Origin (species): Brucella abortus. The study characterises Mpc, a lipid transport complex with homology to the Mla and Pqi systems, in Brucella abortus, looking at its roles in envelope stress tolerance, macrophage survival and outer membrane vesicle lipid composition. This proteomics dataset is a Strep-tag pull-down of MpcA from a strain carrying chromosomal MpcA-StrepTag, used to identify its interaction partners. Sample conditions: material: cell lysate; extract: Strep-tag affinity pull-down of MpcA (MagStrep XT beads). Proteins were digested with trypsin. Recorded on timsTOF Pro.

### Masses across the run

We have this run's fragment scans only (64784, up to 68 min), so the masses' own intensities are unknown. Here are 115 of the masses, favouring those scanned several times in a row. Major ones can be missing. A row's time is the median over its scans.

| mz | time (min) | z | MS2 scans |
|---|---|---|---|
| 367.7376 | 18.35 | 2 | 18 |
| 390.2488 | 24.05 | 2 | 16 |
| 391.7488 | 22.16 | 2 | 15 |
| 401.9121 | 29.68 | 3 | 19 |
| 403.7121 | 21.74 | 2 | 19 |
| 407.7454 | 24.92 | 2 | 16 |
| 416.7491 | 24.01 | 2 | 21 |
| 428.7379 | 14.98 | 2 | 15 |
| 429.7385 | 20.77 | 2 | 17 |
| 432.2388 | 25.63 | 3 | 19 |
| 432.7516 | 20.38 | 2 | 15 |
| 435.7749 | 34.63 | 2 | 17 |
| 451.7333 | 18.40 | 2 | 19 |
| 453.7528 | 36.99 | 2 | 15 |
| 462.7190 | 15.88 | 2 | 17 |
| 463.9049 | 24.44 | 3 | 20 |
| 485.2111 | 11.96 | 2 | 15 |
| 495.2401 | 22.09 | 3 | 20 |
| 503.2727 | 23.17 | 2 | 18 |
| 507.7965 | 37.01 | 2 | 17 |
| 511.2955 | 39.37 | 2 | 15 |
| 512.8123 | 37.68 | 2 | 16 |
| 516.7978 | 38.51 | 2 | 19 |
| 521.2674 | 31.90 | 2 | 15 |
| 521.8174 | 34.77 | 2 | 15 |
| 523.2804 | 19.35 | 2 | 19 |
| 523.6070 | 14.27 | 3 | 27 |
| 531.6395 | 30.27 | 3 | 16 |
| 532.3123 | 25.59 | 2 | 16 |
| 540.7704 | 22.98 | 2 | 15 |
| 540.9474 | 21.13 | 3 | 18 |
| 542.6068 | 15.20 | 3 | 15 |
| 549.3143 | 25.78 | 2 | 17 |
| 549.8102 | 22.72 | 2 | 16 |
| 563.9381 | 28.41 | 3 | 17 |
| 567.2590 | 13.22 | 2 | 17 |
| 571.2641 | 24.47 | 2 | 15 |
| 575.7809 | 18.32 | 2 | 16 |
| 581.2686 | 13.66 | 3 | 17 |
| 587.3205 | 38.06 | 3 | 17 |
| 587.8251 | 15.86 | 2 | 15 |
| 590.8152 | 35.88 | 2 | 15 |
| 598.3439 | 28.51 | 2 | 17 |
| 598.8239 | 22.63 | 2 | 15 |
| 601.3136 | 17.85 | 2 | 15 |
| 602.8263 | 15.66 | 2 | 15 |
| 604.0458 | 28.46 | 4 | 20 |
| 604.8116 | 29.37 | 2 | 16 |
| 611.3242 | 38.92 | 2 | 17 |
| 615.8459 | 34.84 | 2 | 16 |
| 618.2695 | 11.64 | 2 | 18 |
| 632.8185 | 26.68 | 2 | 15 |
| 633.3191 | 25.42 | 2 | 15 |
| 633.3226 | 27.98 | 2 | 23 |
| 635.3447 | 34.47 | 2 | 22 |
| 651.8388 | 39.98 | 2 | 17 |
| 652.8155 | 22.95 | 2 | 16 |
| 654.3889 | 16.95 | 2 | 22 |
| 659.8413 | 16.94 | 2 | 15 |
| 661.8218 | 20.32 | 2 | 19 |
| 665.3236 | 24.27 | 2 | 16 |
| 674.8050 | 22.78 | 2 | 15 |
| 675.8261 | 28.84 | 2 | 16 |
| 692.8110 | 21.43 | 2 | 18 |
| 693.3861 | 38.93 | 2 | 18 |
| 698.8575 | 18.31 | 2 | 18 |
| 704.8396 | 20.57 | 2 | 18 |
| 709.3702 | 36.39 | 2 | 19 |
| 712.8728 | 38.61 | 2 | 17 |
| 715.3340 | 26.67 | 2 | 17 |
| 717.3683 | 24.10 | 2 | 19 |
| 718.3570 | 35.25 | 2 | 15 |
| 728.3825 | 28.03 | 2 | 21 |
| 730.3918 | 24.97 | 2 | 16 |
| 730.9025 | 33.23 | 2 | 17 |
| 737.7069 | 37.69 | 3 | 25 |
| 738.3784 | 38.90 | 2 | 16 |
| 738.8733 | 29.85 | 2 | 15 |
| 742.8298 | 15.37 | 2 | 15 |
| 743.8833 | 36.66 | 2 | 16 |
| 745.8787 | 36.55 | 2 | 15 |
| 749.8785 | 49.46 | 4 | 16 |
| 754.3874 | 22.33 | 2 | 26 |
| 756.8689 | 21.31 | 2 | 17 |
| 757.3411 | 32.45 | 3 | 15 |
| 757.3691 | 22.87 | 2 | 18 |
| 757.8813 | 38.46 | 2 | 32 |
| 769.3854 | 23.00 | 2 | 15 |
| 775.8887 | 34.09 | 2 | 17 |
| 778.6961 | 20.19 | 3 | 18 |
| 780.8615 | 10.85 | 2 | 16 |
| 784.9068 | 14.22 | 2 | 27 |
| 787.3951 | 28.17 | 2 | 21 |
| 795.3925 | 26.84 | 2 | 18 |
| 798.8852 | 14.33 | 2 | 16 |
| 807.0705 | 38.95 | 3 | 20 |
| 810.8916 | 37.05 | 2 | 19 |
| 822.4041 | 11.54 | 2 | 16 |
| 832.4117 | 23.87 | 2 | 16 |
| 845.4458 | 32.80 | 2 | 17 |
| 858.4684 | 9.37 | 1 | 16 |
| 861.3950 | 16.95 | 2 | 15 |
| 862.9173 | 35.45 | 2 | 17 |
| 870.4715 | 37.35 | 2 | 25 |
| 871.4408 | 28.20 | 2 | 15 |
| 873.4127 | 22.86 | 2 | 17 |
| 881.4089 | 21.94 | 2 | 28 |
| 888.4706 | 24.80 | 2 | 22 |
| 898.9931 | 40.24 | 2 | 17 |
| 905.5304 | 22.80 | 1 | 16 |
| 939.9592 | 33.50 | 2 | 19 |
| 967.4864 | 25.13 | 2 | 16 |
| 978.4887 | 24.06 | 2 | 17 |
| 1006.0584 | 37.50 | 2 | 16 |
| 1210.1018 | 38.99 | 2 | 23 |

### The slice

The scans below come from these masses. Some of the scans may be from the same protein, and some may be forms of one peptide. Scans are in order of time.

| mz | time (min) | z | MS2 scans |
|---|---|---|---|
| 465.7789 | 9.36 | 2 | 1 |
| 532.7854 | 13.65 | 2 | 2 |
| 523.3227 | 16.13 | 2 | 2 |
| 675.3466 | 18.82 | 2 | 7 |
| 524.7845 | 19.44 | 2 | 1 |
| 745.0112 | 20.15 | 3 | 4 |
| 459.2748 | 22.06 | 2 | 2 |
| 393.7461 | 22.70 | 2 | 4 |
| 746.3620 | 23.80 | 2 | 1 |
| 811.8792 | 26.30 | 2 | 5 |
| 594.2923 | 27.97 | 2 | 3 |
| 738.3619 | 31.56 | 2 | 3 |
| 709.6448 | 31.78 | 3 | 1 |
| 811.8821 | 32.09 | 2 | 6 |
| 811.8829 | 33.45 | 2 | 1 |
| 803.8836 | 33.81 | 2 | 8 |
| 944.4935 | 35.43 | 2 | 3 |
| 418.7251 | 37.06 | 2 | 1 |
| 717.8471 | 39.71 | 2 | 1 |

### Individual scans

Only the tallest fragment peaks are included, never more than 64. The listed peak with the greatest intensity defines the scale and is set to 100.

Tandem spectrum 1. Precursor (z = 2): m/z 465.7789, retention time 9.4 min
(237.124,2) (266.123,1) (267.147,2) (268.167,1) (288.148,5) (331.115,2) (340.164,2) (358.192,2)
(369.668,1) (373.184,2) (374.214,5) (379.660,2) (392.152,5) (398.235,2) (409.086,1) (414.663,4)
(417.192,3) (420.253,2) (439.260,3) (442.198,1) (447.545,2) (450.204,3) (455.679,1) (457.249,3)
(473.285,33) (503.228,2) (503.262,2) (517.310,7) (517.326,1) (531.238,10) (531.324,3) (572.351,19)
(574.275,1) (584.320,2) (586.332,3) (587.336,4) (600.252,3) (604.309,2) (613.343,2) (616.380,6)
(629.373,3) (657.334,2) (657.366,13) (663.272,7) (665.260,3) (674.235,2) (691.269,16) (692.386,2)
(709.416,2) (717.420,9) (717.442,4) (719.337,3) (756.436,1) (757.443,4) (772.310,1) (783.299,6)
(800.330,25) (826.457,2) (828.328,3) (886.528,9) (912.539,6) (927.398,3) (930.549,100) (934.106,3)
Hits:
1. GRTVTAAVR (prob. 0.90)
Protein: Long-chain acyl-CoA thioester hydrolase, hypothetical (BruAb1_1502, Q57C04)
Matched peaks: 517.31 y(5) | 586.33 b(6) | 616.38 y(6) | 629.37 a(7) | 657.37 b(7) | 717.42 y(7) | 756.44 b(8) | 930.55 precursor

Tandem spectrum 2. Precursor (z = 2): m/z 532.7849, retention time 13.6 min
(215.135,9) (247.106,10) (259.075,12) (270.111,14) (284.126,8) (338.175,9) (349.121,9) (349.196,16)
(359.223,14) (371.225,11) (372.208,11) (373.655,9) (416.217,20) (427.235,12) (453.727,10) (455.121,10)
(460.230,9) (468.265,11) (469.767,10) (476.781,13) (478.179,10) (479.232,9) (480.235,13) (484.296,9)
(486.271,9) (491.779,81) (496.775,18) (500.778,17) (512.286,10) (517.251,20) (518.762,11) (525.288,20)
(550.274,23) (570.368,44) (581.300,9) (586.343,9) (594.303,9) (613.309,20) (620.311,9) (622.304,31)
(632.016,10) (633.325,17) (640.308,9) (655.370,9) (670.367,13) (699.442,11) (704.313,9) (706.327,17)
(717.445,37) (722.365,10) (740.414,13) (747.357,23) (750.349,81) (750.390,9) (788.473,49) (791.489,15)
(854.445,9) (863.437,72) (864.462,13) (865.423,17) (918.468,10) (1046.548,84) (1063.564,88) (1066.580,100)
Hits:
1. EM(+15.99)AFARPVK (prob. 0.90)
Protein: Long-chain acyl-CoA thioester hydrolase, hypothetical (BruAb1_1502, Q57C04)
Matched peaks: 259.08 b(2)-H2O | 284.13 b(3)-CH4SO | 359.22 y(6)++ | 468.27 y(8)++ | 570.37 y(5) | 704.31 b(6)-H2O | 717.45 y(6) | 788.47 y(7) | 918.47 b(8)

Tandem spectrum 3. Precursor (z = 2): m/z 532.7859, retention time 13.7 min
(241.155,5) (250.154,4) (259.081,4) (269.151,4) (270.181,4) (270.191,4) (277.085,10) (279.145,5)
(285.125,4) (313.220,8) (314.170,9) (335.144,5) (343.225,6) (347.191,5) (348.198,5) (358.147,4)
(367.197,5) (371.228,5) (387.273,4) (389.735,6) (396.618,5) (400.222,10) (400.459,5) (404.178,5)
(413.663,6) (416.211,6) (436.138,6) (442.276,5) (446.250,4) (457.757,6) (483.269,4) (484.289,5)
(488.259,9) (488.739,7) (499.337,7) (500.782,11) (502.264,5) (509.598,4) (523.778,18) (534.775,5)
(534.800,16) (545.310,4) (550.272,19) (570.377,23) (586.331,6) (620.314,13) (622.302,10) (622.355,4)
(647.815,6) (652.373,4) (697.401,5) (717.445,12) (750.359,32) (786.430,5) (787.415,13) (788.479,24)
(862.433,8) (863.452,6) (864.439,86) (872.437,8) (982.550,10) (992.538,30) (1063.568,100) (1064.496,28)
The same precursor as scan 2 and at about the same time. Shared peaks include scan 2's y(5), y(6) and y(7).
Hits:
1. EM(+15.99)AFARPVK (prob. 0.90)
Protein: Long-chain acyl-CoA thioester hydrolase, hypothetical (BruAb1_1502, Q57C04)
Matched peaks: 277.09 b(2) | 499.34 y(4) | 500.78 precursor-CH4SO++ | 523.78 precursor-H2O++ | 570.38 y(5) | 717.45 y(6) | 788.48 y(7)

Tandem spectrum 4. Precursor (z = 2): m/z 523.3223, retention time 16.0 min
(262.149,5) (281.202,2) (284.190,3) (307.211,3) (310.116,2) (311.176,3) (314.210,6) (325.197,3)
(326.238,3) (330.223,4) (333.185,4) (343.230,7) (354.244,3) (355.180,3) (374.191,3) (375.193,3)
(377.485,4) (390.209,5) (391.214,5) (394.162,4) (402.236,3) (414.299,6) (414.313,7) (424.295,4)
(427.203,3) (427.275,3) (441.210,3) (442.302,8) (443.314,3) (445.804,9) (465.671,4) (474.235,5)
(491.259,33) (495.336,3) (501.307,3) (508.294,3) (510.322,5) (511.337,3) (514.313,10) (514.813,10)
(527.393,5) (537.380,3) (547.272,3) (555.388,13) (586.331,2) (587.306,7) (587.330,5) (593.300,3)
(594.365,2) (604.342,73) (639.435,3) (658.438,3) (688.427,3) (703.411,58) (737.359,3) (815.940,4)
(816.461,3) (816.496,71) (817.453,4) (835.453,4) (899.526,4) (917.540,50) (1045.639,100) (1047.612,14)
Hits:
1. KTLVLTGASR (prob. 0.99)
Protein: Oxidoreductase, short chain dehydrogenase/reductase family (BruAb1_0113, Q57FQ5)
Matched peaks: 262.15 y(2) | 333.19 y(3) | 343.23 b(3) | 390.21 y(4) | 424.30 b(4)-H2O | 442.30 b(4) | 474.24 y(5)-NH3 | 491.26 y(5) | 514.31 precursor-H2O++ | 514.81 precursor-NH3++ | 527.39 a(5) | 537.38 b(5)-H2O | 555.39 b(5) | 586.33 y(6)-H2O | 587.31 y(6)-NH3 | 604.34 y(6) | 703.41 y(7) | 816.50 y(8) | 899.53 y(9)-H2O | 917.54 y(9) | 1045.64 precursor

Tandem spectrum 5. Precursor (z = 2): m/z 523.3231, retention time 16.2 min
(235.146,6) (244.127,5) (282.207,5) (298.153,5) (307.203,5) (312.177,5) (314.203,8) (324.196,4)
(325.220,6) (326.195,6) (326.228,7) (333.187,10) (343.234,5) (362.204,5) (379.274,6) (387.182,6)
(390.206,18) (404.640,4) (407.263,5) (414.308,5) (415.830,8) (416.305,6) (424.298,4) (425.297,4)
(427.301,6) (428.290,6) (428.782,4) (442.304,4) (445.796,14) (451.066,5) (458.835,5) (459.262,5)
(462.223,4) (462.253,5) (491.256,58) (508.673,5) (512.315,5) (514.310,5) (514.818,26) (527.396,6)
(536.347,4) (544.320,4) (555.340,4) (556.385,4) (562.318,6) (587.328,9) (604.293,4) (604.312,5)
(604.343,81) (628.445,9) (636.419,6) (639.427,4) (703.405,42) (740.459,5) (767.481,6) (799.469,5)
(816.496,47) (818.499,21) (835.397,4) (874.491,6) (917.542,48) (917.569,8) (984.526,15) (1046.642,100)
Same precursor as scan 4 and at about the same time. The peaks in common include that scan's b(4), y(3), y(4), y(5), y(6), y(7), y(8) and y(9).
Hits:
1. KTLVLTGASR (prob. 0.99)
Protein: Oxidoreductase, short chain dehydrogenase/reductase family (BruAb1_0113, Q57FQ5)
Matched peaks: 325.22 b(3)-H2O | 333.19 y(3) | 343.23 b(3) | 390.21 y(4) | 414.31 a(4) | 424.30 b(4)-H2O | 442.30 b(4) | 491.26 y(5) | 514.31 precursor-H2O++ | 604.34 y(6) | 703.41 y(7) | 799.47 y(8)-NH3 | 816.50 y(8) | 917.54 y(9)

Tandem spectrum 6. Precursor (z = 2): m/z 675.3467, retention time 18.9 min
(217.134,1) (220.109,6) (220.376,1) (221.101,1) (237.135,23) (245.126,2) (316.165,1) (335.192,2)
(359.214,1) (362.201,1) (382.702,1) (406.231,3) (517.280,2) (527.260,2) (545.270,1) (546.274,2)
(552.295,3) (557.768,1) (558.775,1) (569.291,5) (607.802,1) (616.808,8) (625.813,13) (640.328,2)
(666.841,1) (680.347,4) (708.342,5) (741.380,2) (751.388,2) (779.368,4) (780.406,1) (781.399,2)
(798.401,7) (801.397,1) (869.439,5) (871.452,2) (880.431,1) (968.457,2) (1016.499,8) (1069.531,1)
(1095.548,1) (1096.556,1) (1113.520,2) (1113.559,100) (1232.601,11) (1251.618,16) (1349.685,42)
Hits:
1. VHPFAGTAYATSK (prob. 0.99)
Protein: Oxidoreductase, short chain dehydrogenase/reductase family (BruAb1_0113, Q57FQ5)
Matched peaks: 237.14 b(2) | 316.17 PFA internal | 335.19 y(3) | 406.23 y(4) | 545.27 PFAGTA internal | 552.30 b(5) | 558.78 b(11)++ | 569.29 y(5) | 616.81 y(12)-H2O++ | 625.81 y(12)++ | 640.33 y(6) | 666.84 precursor-NH3++ | 741.38 y(7) | 781.40 b(8) | 798.40 y(8) | 869.44 y(9) | 1016.50 y(10) | 1095.55 y(11)-H2O | 1096.56 y(11)-H2O 13C | 1113.56 y(11) | 1232.60 y(12)-H2O | 1349.69 precursor

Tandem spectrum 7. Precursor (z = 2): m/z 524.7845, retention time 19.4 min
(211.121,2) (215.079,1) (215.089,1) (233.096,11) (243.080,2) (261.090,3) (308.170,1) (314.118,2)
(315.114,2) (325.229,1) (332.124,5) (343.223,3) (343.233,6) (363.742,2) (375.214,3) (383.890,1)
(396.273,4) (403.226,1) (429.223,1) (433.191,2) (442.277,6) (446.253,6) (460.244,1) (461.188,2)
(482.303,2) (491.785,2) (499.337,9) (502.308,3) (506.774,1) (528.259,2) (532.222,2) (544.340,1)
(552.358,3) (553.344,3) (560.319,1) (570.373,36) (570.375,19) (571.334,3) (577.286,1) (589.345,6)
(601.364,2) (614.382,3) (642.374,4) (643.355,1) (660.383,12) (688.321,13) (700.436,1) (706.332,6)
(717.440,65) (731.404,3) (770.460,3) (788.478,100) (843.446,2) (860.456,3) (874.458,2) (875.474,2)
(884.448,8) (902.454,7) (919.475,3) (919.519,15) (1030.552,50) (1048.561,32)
Against scan 2, this peptide measures about 16.00 Da lighter. Recurring here: that scan's y(5), y(6) and y(7). Moved by the same mass: that scan's b(8) to 902.45.
Hits:
1. EMAFARPVK (prob. 0.99)
Protein: Long-chain acyl-CoA thioester hydrolase, hypothetical (BruAb1_1502, Q57C04)
Matched peaks: 233.10 a(2) | 243.08 b(2)-H2O | 261.09 b(2) | 314.12 b(3)-H2O | 332.12 b(3) | 343.23 y(3) | 375.21 FAR internal | 446.25 AFAR internal | 461.19 b(4)-H2O | 482.30 y(4)-NH3 | 499.34 y(4) | 532.22 b(5)-H2O | 553.34 y(5)-NH3 | 570.37 y(5) | 688.32 b(6)-H2O | 706.33 b(6) | 717.44 y(6) | 788.48 y(7) | 874.46 a(8) | 884.45 b(8)-H2O | 902.45 b(8) | 919.52 y(8) | 1048.56 precursor

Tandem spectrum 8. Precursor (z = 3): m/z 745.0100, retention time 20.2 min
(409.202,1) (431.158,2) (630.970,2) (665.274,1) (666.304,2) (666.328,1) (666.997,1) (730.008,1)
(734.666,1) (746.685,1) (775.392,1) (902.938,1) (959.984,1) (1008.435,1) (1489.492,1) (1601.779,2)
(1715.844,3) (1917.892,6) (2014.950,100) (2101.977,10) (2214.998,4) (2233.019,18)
Hits:
1. MSPDSNTDNSRPGVSSSEIPR (prob. 0.90)
Protein: Oxidoreductase, short chain dehydrogenase/reductase family (BruAb1_0113, Q57FQ5)
Matched peaks: 431.16 b(4) | 775.39 y(7) | 1601.78 y(15) | 1715.84 y(16) | 1917.89 y(18) | 2014.95 y(19) | 2101.98 y(20) | 2233.02 precursor

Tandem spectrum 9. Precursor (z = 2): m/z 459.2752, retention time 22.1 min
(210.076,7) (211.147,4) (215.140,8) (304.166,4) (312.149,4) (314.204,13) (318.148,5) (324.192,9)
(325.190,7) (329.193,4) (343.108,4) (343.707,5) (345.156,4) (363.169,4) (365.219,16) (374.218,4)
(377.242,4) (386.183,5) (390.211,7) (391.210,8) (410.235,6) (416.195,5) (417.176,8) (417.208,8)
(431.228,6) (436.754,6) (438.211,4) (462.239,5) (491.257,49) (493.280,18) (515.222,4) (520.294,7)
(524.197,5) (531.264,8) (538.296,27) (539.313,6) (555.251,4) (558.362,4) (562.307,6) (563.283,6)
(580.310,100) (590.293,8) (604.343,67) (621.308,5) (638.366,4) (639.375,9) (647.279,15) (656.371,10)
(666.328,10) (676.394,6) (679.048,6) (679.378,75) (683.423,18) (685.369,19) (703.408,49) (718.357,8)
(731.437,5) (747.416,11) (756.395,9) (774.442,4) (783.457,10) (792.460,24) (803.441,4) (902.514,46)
Compared with scan 4, this peptide measures about 128.09 Da lighter. Shared peaks include that scan's y(4), y(5), y(6) and y(7). Shifted by that mass: that scan's b(3) to 215.14 (b(2) here), b(4) to 314.20 (b(3) here).
Hits:
1. TLVLTGASR (prob. 0.99)
Protein: Oxidoreductase, short chain dehydrogenase/reductase family (BruAb1_0113, Q57FQ5)
Matched peaks: 215.14 b(2) | 314.20 b(3) | 390.21 y(4) | 491.26 y(5) | 604.34 y(6) | 703.41 y(7)

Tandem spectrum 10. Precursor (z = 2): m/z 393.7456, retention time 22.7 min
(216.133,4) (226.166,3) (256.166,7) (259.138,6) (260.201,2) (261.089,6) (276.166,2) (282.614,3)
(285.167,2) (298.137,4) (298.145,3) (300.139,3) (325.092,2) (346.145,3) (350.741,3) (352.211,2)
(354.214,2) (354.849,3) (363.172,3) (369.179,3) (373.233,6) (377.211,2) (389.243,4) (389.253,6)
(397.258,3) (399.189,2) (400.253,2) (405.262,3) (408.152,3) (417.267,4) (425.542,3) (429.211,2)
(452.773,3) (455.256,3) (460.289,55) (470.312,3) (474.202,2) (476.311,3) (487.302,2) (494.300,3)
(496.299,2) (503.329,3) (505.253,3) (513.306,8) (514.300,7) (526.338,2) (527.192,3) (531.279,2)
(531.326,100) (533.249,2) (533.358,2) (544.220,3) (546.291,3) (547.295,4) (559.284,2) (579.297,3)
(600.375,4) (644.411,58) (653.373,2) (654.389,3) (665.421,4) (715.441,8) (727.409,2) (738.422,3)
Hits:
1. AALAALTR (prob. 0.99)
Protein: Oxidoreductase, short chain dehydrogenase/reductase family (BruAb1_0113, Q57FQ5)
Matched peaks: 256.17 b(3) | 259.14 y(2)-NH3 | 276.17 y(2) | 389.25 y(3) | 460.29 y(4) | 514.30 y(5)-NH3 | 531.33 y(5) | 644.41 y(6) | 715.44 y(7)

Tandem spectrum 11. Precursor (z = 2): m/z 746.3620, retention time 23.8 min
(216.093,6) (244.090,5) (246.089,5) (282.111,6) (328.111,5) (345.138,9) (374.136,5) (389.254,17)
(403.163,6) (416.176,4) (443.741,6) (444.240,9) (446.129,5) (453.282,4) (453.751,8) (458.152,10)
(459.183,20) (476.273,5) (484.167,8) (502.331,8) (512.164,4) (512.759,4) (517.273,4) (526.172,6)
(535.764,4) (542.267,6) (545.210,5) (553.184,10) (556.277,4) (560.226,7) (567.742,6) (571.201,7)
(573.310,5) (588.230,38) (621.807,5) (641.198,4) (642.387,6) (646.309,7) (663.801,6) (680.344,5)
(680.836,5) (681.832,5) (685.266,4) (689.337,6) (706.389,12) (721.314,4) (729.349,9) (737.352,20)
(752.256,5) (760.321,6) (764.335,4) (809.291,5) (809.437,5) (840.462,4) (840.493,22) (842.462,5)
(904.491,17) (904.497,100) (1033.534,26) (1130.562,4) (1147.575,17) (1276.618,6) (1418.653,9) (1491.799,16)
Hits:
1. NTENEPTGM(+15.99)LTIR (prob. 0.99)
Protein: Long-chain acyl-CoA thioester hydrolase, hypothetical (BruAb1_1502, Q57C04)
Matched peaks: 244.09 EN internal | 328.11 b(3)-NH3 | 345.14 b(3) | 389.25 y(3) | 403.16 PTGM(+15.99) internal | 443.74 y(8)-H2O++ | 444.24 y(8)-NH3++ | 459.18 b(4) | 502.33 y(4) | 517.27 y(9)++ | 571.20 b(5)-NH3 | 588.23 b(5) | 689.34 y(12)++ | 706.39 y(6) | 737.35 precursor-H2O++ | 840.49 y(8)-CH4SO | 904.49 y(8) | 1033.53 y(9) | 1130.56 y(10)-NH3 | 1147.58 y(10) | 1276.62 y(11)

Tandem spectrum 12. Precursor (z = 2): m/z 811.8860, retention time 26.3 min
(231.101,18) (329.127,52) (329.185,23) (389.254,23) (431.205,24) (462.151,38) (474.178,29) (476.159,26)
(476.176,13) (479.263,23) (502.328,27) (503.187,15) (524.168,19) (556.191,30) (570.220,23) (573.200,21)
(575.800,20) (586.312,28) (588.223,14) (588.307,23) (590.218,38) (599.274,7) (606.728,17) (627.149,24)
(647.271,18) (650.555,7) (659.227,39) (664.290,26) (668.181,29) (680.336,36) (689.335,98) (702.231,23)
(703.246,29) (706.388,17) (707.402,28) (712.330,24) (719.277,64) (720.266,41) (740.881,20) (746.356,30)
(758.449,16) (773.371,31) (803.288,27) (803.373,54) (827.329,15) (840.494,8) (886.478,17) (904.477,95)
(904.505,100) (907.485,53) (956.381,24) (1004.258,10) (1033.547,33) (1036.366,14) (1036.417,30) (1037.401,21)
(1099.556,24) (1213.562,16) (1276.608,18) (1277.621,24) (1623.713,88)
Against scan 11, the neutral mass is about 131.05 Da heavier. The peaks in common include that scan's y(3), y(4), y(6), y(8), y(9), y(11) and y(12)++. Moved by the same mass: scan 11's b(3) to 476.18 (b(4) here), b(4) to 590.22 (b(5) here), b(5) to 719.28 (b(6) here).
Hits:
1. MNTENEPTGM(+15.99)LTIR (prob. 0.90)
Protein: Long-chain acyl-CoA thioester hydrolase, hypothetical (BruAb1_1502, Q57C04)
Matched peaks: 329.13 b(3)-H2O | 389.25 y(3) | 476.18 b(4) | 502.33 y(4) | 573.20 b(5)-NH3 | 590.22 b(5) | 680.34 y(12)-H2O++ | 689.34 y(12)++ | 702.23 b(6)-NH3 | 706.39 y(6) | 719.28 b(6) | 746.36 y(13)++ | 803.37 precursor-NH3++ | 840.49 y(8)-CH4SO | 886.48 y(8)-H2O | 904.51 y(8) | 956.38 b(9)-H2O | 1033.55 y(9) | 1276.61 y(11) | 1277.62 y(11) 13C

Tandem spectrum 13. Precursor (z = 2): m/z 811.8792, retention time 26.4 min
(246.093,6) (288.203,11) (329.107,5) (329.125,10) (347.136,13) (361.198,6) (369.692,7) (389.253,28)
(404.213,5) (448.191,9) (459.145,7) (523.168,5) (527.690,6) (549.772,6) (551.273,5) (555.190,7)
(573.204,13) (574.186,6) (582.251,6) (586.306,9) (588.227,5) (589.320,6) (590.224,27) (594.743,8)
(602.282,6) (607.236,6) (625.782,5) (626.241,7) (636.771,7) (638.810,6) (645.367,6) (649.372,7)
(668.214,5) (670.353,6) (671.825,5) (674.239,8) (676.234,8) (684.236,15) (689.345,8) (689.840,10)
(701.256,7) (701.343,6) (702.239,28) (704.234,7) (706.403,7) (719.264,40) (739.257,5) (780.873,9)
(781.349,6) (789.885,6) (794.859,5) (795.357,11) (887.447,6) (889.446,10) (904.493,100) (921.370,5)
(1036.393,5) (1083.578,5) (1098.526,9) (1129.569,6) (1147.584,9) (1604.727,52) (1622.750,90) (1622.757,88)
Same precursor as scan 12 and at about the same time. Shared peaks include scan 12's b(5), b(6), y(3), y(6), y(8) and y(12)++.
Hits:
1. MNTENEPTGM(+15.99)LTIR (prob. 0.99)
Protein: Long-chain acyl-CoA thioester hydrolase, hypothetical (BruAb1_1502, Q57C04)
Matched peaks: 246.09 b(2) | 288.20 y(2) | 329.13 b(3)-H2O | 347.14 b(3) | 389.25 y(3) | 573.20 b(5)-NH3 | 590.22 b(5) | 638.81 y(11)++ | 649.37 y(5) | 689.35 y(12)++ | 701.26 b(6)-H2O | 702.24 b(6)-NH3 | 706.40 y(6) | 719.26 b(6) | 904.49 y(8) | 1083.58 y(10)-CH4SO | 1129.57 y(10)-H2O | 1147.58 y(10) | 1622.76 precursor

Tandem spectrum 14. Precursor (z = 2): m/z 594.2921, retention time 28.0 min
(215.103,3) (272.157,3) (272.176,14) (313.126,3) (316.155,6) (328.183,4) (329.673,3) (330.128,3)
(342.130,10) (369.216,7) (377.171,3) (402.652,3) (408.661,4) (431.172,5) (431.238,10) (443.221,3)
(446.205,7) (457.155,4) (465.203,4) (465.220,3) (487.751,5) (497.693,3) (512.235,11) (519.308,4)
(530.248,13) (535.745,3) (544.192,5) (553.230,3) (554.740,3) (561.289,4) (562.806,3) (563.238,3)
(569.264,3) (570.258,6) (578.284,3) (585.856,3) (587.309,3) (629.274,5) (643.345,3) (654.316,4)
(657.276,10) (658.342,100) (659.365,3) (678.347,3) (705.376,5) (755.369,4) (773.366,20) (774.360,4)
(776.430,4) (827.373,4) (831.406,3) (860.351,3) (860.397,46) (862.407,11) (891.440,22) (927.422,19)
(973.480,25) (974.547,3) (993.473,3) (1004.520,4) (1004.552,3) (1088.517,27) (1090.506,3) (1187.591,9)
Hits:
1. VDLSDPEDIGK (prob. 0.99)
Protein: Oxidoreductase, short chain dehydrogenase/reductase family (BruAb1_0113, Q57FQ5)
Matched peaks: 215.10 b(2) | 328.18 b(3) | 329.67 y(6)++ | 342.13 DPE internal | 457.16 DPED internal | 512.24 b(5)-H2O | 530.25 b(5) | 535.75 y(10)-H2O++ | 561.29 y(5) | 658.34 y(6) | 755.37 y(7)-H2O | 773.37 y(7) | 860.40 y(8) | 973.48 y(9) | 1088.52 y(10)

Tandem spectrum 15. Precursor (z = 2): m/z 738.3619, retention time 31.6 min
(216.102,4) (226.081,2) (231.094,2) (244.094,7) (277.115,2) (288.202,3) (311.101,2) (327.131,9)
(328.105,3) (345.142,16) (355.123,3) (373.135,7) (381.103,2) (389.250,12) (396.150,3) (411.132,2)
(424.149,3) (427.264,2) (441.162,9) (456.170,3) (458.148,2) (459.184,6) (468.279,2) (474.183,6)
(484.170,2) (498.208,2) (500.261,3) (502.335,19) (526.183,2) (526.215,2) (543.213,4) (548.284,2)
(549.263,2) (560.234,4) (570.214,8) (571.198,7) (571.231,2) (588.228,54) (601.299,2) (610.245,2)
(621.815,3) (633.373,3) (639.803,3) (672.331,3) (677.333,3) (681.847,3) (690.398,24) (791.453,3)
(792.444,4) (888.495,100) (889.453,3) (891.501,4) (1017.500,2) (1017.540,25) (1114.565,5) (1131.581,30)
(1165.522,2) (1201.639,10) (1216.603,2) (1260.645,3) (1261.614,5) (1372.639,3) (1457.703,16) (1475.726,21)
Compared with scan 11, the neutral mass is about 16.00 Da lighter. Recurring here: scan 11's b(3), b(4), b(5), y(3) and y(4). Moved by the same mass: that scan's y(6) to 690.40, y(8) to 888.50, y(9) to 1017.54, y(10) to 1131.58, y(11) to 1260.65.
Hits:
1. NTENEPTGMLTIR (prob. 0.99)
Protein: Long-chain acyl-CoA thioester hydrolase, hypothetical (BruAb1_1502, Q57C04)
Matched peaks: 216.10 b(2) | 226.08 EN-H2O internal | 244.09 EN internal | 288.20 y(2) | 327.13 b(3)-H2O | 345.14 b(3) | 355.12 ENE-H2O internal | 373.14 ENE internal | 389.25 y(3) | 459.18 b(4) | 474.18 TENE internal | 500.26 y(9)-H2O++ | 502.34 y(4) | 560.23 a(5) | 570.21 b(5)-H2O | 571.20 b(5)-NH3 | 588.23 b(5) | 601.30 PTGMLT internal | 621.82 y(11)-H2O++ | 633.37 y(5) | 672.33 y(12)-H2O++ | 690.40 y(6) | 791.45 y(7) | 888.50 y(8) | 1017.54 y(9) | 1114.57 y(10)-NH3 | 1131.58 y(10) | 1260.65 y(11) | 1475.73 precursor

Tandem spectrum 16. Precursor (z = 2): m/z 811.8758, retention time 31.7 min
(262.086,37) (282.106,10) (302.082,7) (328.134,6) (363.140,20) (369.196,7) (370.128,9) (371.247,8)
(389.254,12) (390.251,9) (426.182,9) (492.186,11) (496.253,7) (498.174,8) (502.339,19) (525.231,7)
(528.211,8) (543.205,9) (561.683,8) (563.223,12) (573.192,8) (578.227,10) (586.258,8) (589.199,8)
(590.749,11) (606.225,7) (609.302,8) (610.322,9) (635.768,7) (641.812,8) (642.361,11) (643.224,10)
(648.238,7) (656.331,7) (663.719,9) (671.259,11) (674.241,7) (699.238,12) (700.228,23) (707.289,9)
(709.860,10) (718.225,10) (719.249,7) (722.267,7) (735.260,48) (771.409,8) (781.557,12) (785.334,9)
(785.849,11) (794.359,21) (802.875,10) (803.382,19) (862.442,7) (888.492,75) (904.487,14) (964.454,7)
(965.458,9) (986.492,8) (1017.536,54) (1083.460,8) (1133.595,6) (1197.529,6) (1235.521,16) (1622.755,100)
Relative to scan 15, this peptide measures about 147.03 Da heavier. The peaks in common include scan 15's y(3), y(4), y(8) and y(9). Moved by the same mass: scan 15's b(2) to 363.14 (b(3) here), b(4) to 606.23 (b(5) here), b(5) to 735.26 (b(6) here).
Hits:
1. M(+15.99)NTENEPTGMLTIR (prob. 0.90)
Protein: Long-chain acyl-CoA thioester hydrolase, hypothetical (BruAb1_1502, Q57C04)
Matched peaks: 262.09 b(2) | 363.14 b(3) | 371.25 y(3)-H2O | 389.25 y(3) | 502.34 y(4) | 578.23 a(5) | 589.20 b(5)-NH3 | 606.23 b(5) | 718.23 b(6)-NH3 | 735.26 b(6) | 802.88 precursor-H2O++ | 888.49 y(8) | 1017.54 y(9) | 1622.76 precursor

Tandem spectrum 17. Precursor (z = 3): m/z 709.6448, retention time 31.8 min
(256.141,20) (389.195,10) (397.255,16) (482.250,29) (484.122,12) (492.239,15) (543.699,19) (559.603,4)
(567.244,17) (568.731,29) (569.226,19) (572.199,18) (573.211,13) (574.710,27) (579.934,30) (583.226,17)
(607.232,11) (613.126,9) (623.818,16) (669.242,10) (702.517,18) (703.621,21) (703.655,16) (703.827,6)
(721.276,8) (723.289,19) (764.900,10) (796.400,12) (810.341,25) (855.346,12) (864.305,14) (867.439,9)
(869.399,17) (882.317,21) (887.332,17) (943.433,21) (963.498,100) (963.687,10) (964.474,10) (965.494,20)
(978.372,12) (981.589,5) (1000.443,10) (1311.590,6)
Hits:
1. QDFSENC(+57.02)PWPAGPEDHIK (prob. 0.90)
Protein: Oxidoreductase, short chain dehydrogenase/reductase family (BruAb1_0113, Q57FQ5)
Matched peaks: 389.20 y(7)-H2O++ | 397.26 y(3) | 482.25 y(9)++ | 567.24 PAGPED internal | 607.23 b(5) | 623.82 y(11)++ | 703.66 precursor-H2O+++ | 703.83 y(12)++ | 721.28 b(6) | 963.50 y(9) | 978.37 b(8)

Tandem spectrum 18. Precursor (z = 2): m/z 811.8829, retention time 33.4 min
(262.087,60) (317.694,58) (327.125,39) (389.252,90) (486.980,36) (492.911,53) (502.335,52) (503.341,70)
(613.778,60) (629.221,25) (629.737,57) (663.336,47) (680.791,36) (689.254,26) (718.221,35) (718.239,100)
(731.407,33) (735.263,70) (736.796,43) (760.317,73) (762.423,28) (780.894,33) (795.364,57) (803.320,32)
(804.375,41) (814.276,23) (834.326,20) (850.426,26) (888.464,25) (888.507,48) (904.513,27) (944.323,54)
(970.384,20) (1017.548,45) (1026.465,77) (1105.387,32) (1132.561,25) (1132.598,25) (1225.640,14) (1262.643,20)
The same precursor as scan 16, but 2 min later. Recurring here: that scan's b(2), b(6), y(3), y(4), y(8) and y(9).
Hits:
1. M(+15.99)NTENEPTGMLTIR (prob. 0.90)
Protein: Long-chain acyl-CoA thioester hydrolase, hypothetical (BruAb1_1502, Q57C04)
Matched peaks: 262.09 b(2) | 389.25 y(3) | 502.34 y(4) | 718.24 b(6)-NH3 | 735.26 b(6) | 888.51 y(8) | 1017.55 y(9)

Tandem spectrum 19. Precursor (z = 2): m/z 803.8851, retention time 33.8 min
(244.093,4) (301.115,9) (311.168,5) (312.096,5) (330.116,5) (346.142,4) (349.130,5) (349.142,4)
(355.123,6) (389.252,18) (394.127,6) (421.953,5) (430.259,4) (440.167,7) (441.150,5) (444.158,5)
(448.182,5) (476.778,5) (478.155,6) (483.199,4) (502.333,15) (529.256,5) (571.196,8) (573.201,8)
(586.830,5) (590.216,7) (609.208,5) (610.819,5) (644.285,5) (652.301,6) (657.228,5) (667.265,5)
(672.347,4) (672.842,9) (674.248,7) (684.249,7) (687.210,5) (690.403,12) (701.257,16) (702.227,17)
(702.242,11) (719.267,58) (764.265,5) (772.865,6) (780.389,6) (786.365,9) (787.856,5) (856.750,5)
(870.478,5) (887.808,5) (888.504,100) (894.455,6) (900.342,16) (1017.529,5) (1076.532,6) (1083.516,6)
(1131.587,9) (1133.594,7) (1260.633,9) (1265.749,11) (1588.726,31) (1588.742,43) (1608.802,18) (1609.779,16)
Against scan 16, the neutral mass is about 15.98 Da lighter. Shared peaks include that scan's y(3), y(4), y(8) and y(9). Moved by the same mass: scan 16's b(6) to 719.27.
Hits:
1. MNTENEPTGMLTIR (prob. 0.99)
Protein: Long-chain acyl-CoA thioester hydrolase, hypothetical (BruAb1_1502, Q57C04)
Matched peaks: 244.09 EN internal | 330.12 b(3)-NH3 | 389.25 y(3) | 502.33 y(4) | 573.20 b(5)-NH3 | 590.22 b(5) | 672.35 y(12)-H2O++ | 690.40 y(6) | 701.26 b(6)-H2O | 702.24 b(6)-NH3 | 719.27 b(6) | 870.48 y(8)-H2O | 888.50 y(8) | 900.34 b(8)-NH3 | 1017.53 y(9) | 1131.59 y(10) | 1260.63 y(11)

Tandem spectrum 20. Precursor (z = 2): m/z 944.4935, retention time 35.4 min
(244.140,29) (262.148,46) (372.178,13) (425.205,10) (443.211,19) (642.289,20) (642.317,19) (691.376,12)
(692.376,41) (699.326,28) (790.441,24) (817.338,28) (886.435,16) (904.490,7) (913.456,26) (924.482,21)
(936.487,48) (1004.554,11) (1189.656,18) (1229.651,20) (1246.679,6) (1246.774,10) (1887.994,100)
Hits:
1. ELEAAQGSVVNVTSIAGSR (prob. 0.90)
Protein: Oxidoreductase, short chain dehydrogenase/reductase family (BruAb1_0113, Q57FQ5)
Matched peaks: 244.14 y(2)-H2O | 262.15 y(2) | 372.18 b(3) | 425.21 b(4)-H2O | 443.21 b(4) | 642.32 b(6) | 691.38 y(7) | 699.33 b(7) | 790.44 y(8) | 904.49 y(9) | 1189.66 y(12) | 1229.65 y(13)-NH3 | 1246.68 y(13) | 1887.99 precursor

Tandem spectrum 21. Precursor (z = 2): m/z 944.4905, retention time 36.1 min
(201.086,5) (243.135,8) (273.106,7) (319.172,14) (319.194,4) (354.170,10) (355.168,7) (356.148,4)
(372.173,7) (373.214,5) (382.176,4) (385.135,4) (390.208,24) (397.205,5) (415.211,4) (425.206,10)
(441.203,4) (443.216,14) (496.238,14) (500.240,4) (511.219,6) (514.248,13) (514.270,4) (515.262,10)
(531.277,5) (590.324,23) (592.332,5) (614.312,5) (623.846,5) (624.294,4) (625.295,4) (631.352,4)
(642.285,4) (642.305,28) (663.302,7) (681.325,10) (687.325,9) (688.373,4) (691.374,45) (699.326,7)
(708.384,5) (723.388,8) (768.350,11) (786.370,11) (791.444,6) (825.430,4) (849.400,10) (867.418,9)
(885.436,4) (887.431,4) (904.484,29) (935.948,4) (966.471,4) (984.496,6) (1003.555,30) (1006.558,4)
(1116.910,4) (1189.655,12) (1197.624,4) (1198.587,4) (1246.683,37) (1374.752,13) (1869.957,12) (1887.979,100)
Same precursor as scan 20. The peaks in common include that scan's b(3), b(4), b(6), b(7), y(7), y(9), y(12) and y(13).
Hits:
1. ELEAAQGSVVNVTSIAGSR (prob. 0.99)
Protein: Oxidoreductase, short chain dehydrogenase/reductase family (BruAb1_0113, Q57FQ5)
Matched peaks: 201.09 EA internal | 243.14 b(2) | 319.17 y(3) | 354.17 b(3)-H2O | 372.17 b(3) | 390.21 y(4) | 425.21 b(4)-H2O | 443.22 b(4) | 496.24 b(5)-H2O | 514.25 b(5) | 590.32 y(6) | 614.31 a(6) | 623.85 y(13)++ | 624.29 b(6)-H2O | 625.30 b(6)-NH3 | 642.31 b(6) | 681.33 b(7)-H2O | 691.37 y(7) | 699.33 b(7) | 723.39 y(15)++ | 768.35 b(8)-H2O | 786.37 b(8) | 867.42 b(9)-H2O | 885.44 b(9) | 904.48 y(9) | 966.47 b(10)-H2O | 984.50 b(10) | 1003.56 y(10) | 1189.66 y(12) | 1197.62 b(12) | 1246.68 y(13) | 1374.75 y(14) | 1887.98 precursor

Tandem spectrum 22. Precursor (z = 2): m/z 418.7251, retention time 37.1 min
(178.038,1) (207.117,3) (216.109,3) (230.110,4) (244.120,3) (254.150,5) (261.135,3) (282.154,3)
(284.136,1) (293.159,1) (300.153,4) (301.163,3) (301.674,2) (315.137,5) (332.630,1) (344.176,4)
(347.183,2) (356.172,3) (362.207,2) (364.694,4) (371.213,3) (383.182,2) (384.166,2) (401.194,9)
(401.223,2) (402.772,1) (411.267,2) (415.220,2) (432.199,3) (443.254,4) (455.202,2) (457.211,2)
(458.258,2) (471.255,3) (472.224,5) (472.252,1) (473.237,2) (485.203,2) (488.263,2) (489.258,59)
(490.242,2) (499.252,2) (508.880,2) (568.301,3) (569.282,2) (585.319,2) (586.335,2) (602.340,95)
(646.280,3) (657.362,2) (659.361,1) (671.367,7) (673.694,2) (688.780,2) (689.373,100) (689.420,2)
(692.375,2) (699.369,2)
Hits:
1. FSLAGWR (prob. 0.95)
Protein: Oxidoreductase, short chain dehydrogenase/reductase family (BruAb1_0113, Q57FQ5)
Matched peaks: 207.12 a(2) | 293.16 y(5)-NH3++ | 301.67 y(5)++ | 344.18 y(2)-NH3 | 401.19 y(3)-NH3 | 401.22 b(4)-H2O | 472.22 y(4)-NH3 | 489.26 y(4) | 585.32 y(5)-NH3 | 602.34 y(5) | 671.37 y(6)-H2O | 689.37 y(6)

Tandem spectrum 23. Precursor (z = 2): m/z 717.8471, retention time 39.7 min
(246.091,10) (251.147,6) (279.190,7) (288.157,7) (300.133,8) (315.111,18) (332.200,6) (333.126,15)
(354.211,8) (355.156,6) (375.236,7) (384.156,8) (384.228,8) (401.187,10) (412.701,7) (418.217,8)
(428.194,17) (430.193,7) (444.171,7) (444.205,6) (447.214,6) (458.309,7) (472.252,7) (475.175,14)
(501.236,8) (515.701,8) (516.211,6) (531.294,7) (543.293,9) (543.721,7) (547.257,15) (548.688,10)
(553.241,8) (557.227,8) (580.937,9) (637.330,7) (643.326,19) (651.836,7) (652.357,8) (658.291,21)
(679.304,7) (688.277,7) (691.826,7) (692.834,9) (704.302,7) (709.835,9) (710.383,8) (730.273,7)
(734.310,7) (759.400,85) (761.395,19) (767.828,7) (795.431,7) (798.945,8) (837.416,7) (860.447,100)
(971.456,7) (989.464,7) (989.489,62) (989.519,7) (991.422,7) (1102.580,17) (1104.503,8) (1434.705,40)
Hits:
1. MNSIETPMAVWR (prob. 0.99)
Protein: Oxidoreductase, short chain dehydrogenase/reductase family (BruAb1_0113, Q57FQ5)
Matched peaks: 246.09 b(2) | 315.11 b(3)-H2O | 333.13 b(3) | 401.19 TPMA internal | 428.19 b(4)-H2O | 643.33 y(11)-H2O++ | 658.29 b(6)-H2O | 759.40 y(6) | 860.45 y(7) | 989.49 y(8) | 1102.58 y(9)

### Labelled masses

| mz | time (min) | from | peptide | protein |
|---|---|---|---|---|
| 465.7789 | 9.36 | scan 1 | GRTVTAAVR | Long-chain acyl-CoA thioester hydrolase, hypothetical (Q57C04) |
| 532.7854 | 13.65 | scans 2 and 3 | EM(+15.99)AFARPVK | Long-chain acyl-CoA thioester hydrolase, hypothetical (Q57C04) |
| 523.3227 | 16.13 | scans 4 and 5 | KTLVLTGASR | Oxidoreductase, short chain dehydrogenase/reductase family (Q57FQ5) |
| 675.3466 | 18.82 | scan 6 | VHPFAGTAYATSK | Oxidoreductase, short chain dehydrogenase/reductase family (Q57FQ5) |
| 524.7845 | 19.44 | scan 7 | EMAFARPVK | Long-chain acyl-CoA thioester hydrolase, hypothetical (Q57C04) |
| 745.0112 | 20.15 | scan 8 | MSPDSNTDNSRPGVSSSEIPR | Oxidoreductase, short chain dehydrogenase/reductase family (Q57FQ5) |
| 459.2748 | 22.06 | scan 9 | TLVLTGASR | Oxidoreductase, short chain dehydrogenase/reductase family (Q57FQ5) |
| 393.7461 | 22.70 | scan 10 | AALAALTR | Oxidoreductase, short chain dehydrogenase/reductase family (Q57FQ5) |
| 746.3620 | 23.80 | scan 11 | NTENEPTGM(+15.99)LTIR | Long-chain acyl-CoA thioester hydrolase, hypothetical (Q57C04) |
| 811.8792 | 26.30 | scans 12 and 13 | MNTENEPTGM(+15.99)LTIR | Long-chain acyl-CoA thioester hydrolase, hypothetical (Q57C04) |
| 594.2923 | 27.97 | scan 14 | VDLSDPEDIGK | Oxidoreductase, short chain dehydrogenase/reductase family (Q57FQ5) |
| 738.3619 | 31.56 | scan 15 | NTENEPTGMLTIR | Long-chain acyl-CoA thioester hydrolase, hypothetical (Q57C04) |
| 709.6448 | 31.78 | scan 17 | QDFSENC(+57.02)PWPAGPEDHIK | Oxidoreductase, short chain dehydrogenase/reductase family (Q57FQ5) |
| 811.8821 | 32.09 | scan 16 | M(+15.99)NTENEPTGMLTIR | Long-chain acyl-CoA thioester hydrolase, hypothetical (Q57C04) |
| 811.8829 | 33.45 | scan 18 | M(+15.99)NTENEPTGMLTIR | Long-chain acyl-CoA thioester hydrolase, hypothetical (Q57C04) |
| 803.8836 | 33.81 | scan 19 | MNTENEPTGMLTIR | Long-chain acyl-CoA thioester hydrolase, hypothetical (Q57C04) |
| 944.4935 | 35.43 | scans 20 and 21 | ELEAAQGSVVNVTSIAGSR | Oxidoreductase, short chain dehydrogenase/reductase family (Q57FQ5) |
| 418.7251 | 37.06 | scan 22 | FSLAGWR | Oxidoreductase, short chain dehydrogenase/reductase family (Q57FQ5) |
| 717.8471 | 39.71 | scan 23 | MNSIETPMAVWR | Oxidoreductase, short chain dehydrogenase/reductase family (Q57FQ5) |

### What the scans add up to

- Scans 1, 2, 3, 7, 11, 12, 13, 15, 16, 18 and 19: 4 peptides of Long-chain acyl-CoA thioester hydrolase, hypothetical (BruAb1_1502, Q57C04). These scans cover residues 1-14 and 51-68 of its 129 residues.
- Scans 4, 5, 6, 8, 9, 10, 14, 17, 20, 21, 22 and 23: 10 peptides of Oxidoreductase, short chain dehydrogenase/reductase family (BruAb1_0113, Q57FQ5). These scans cover residues 1-21, 27-36, 46-52, 59-87, 122-133 and 153-192 of its 268 residues.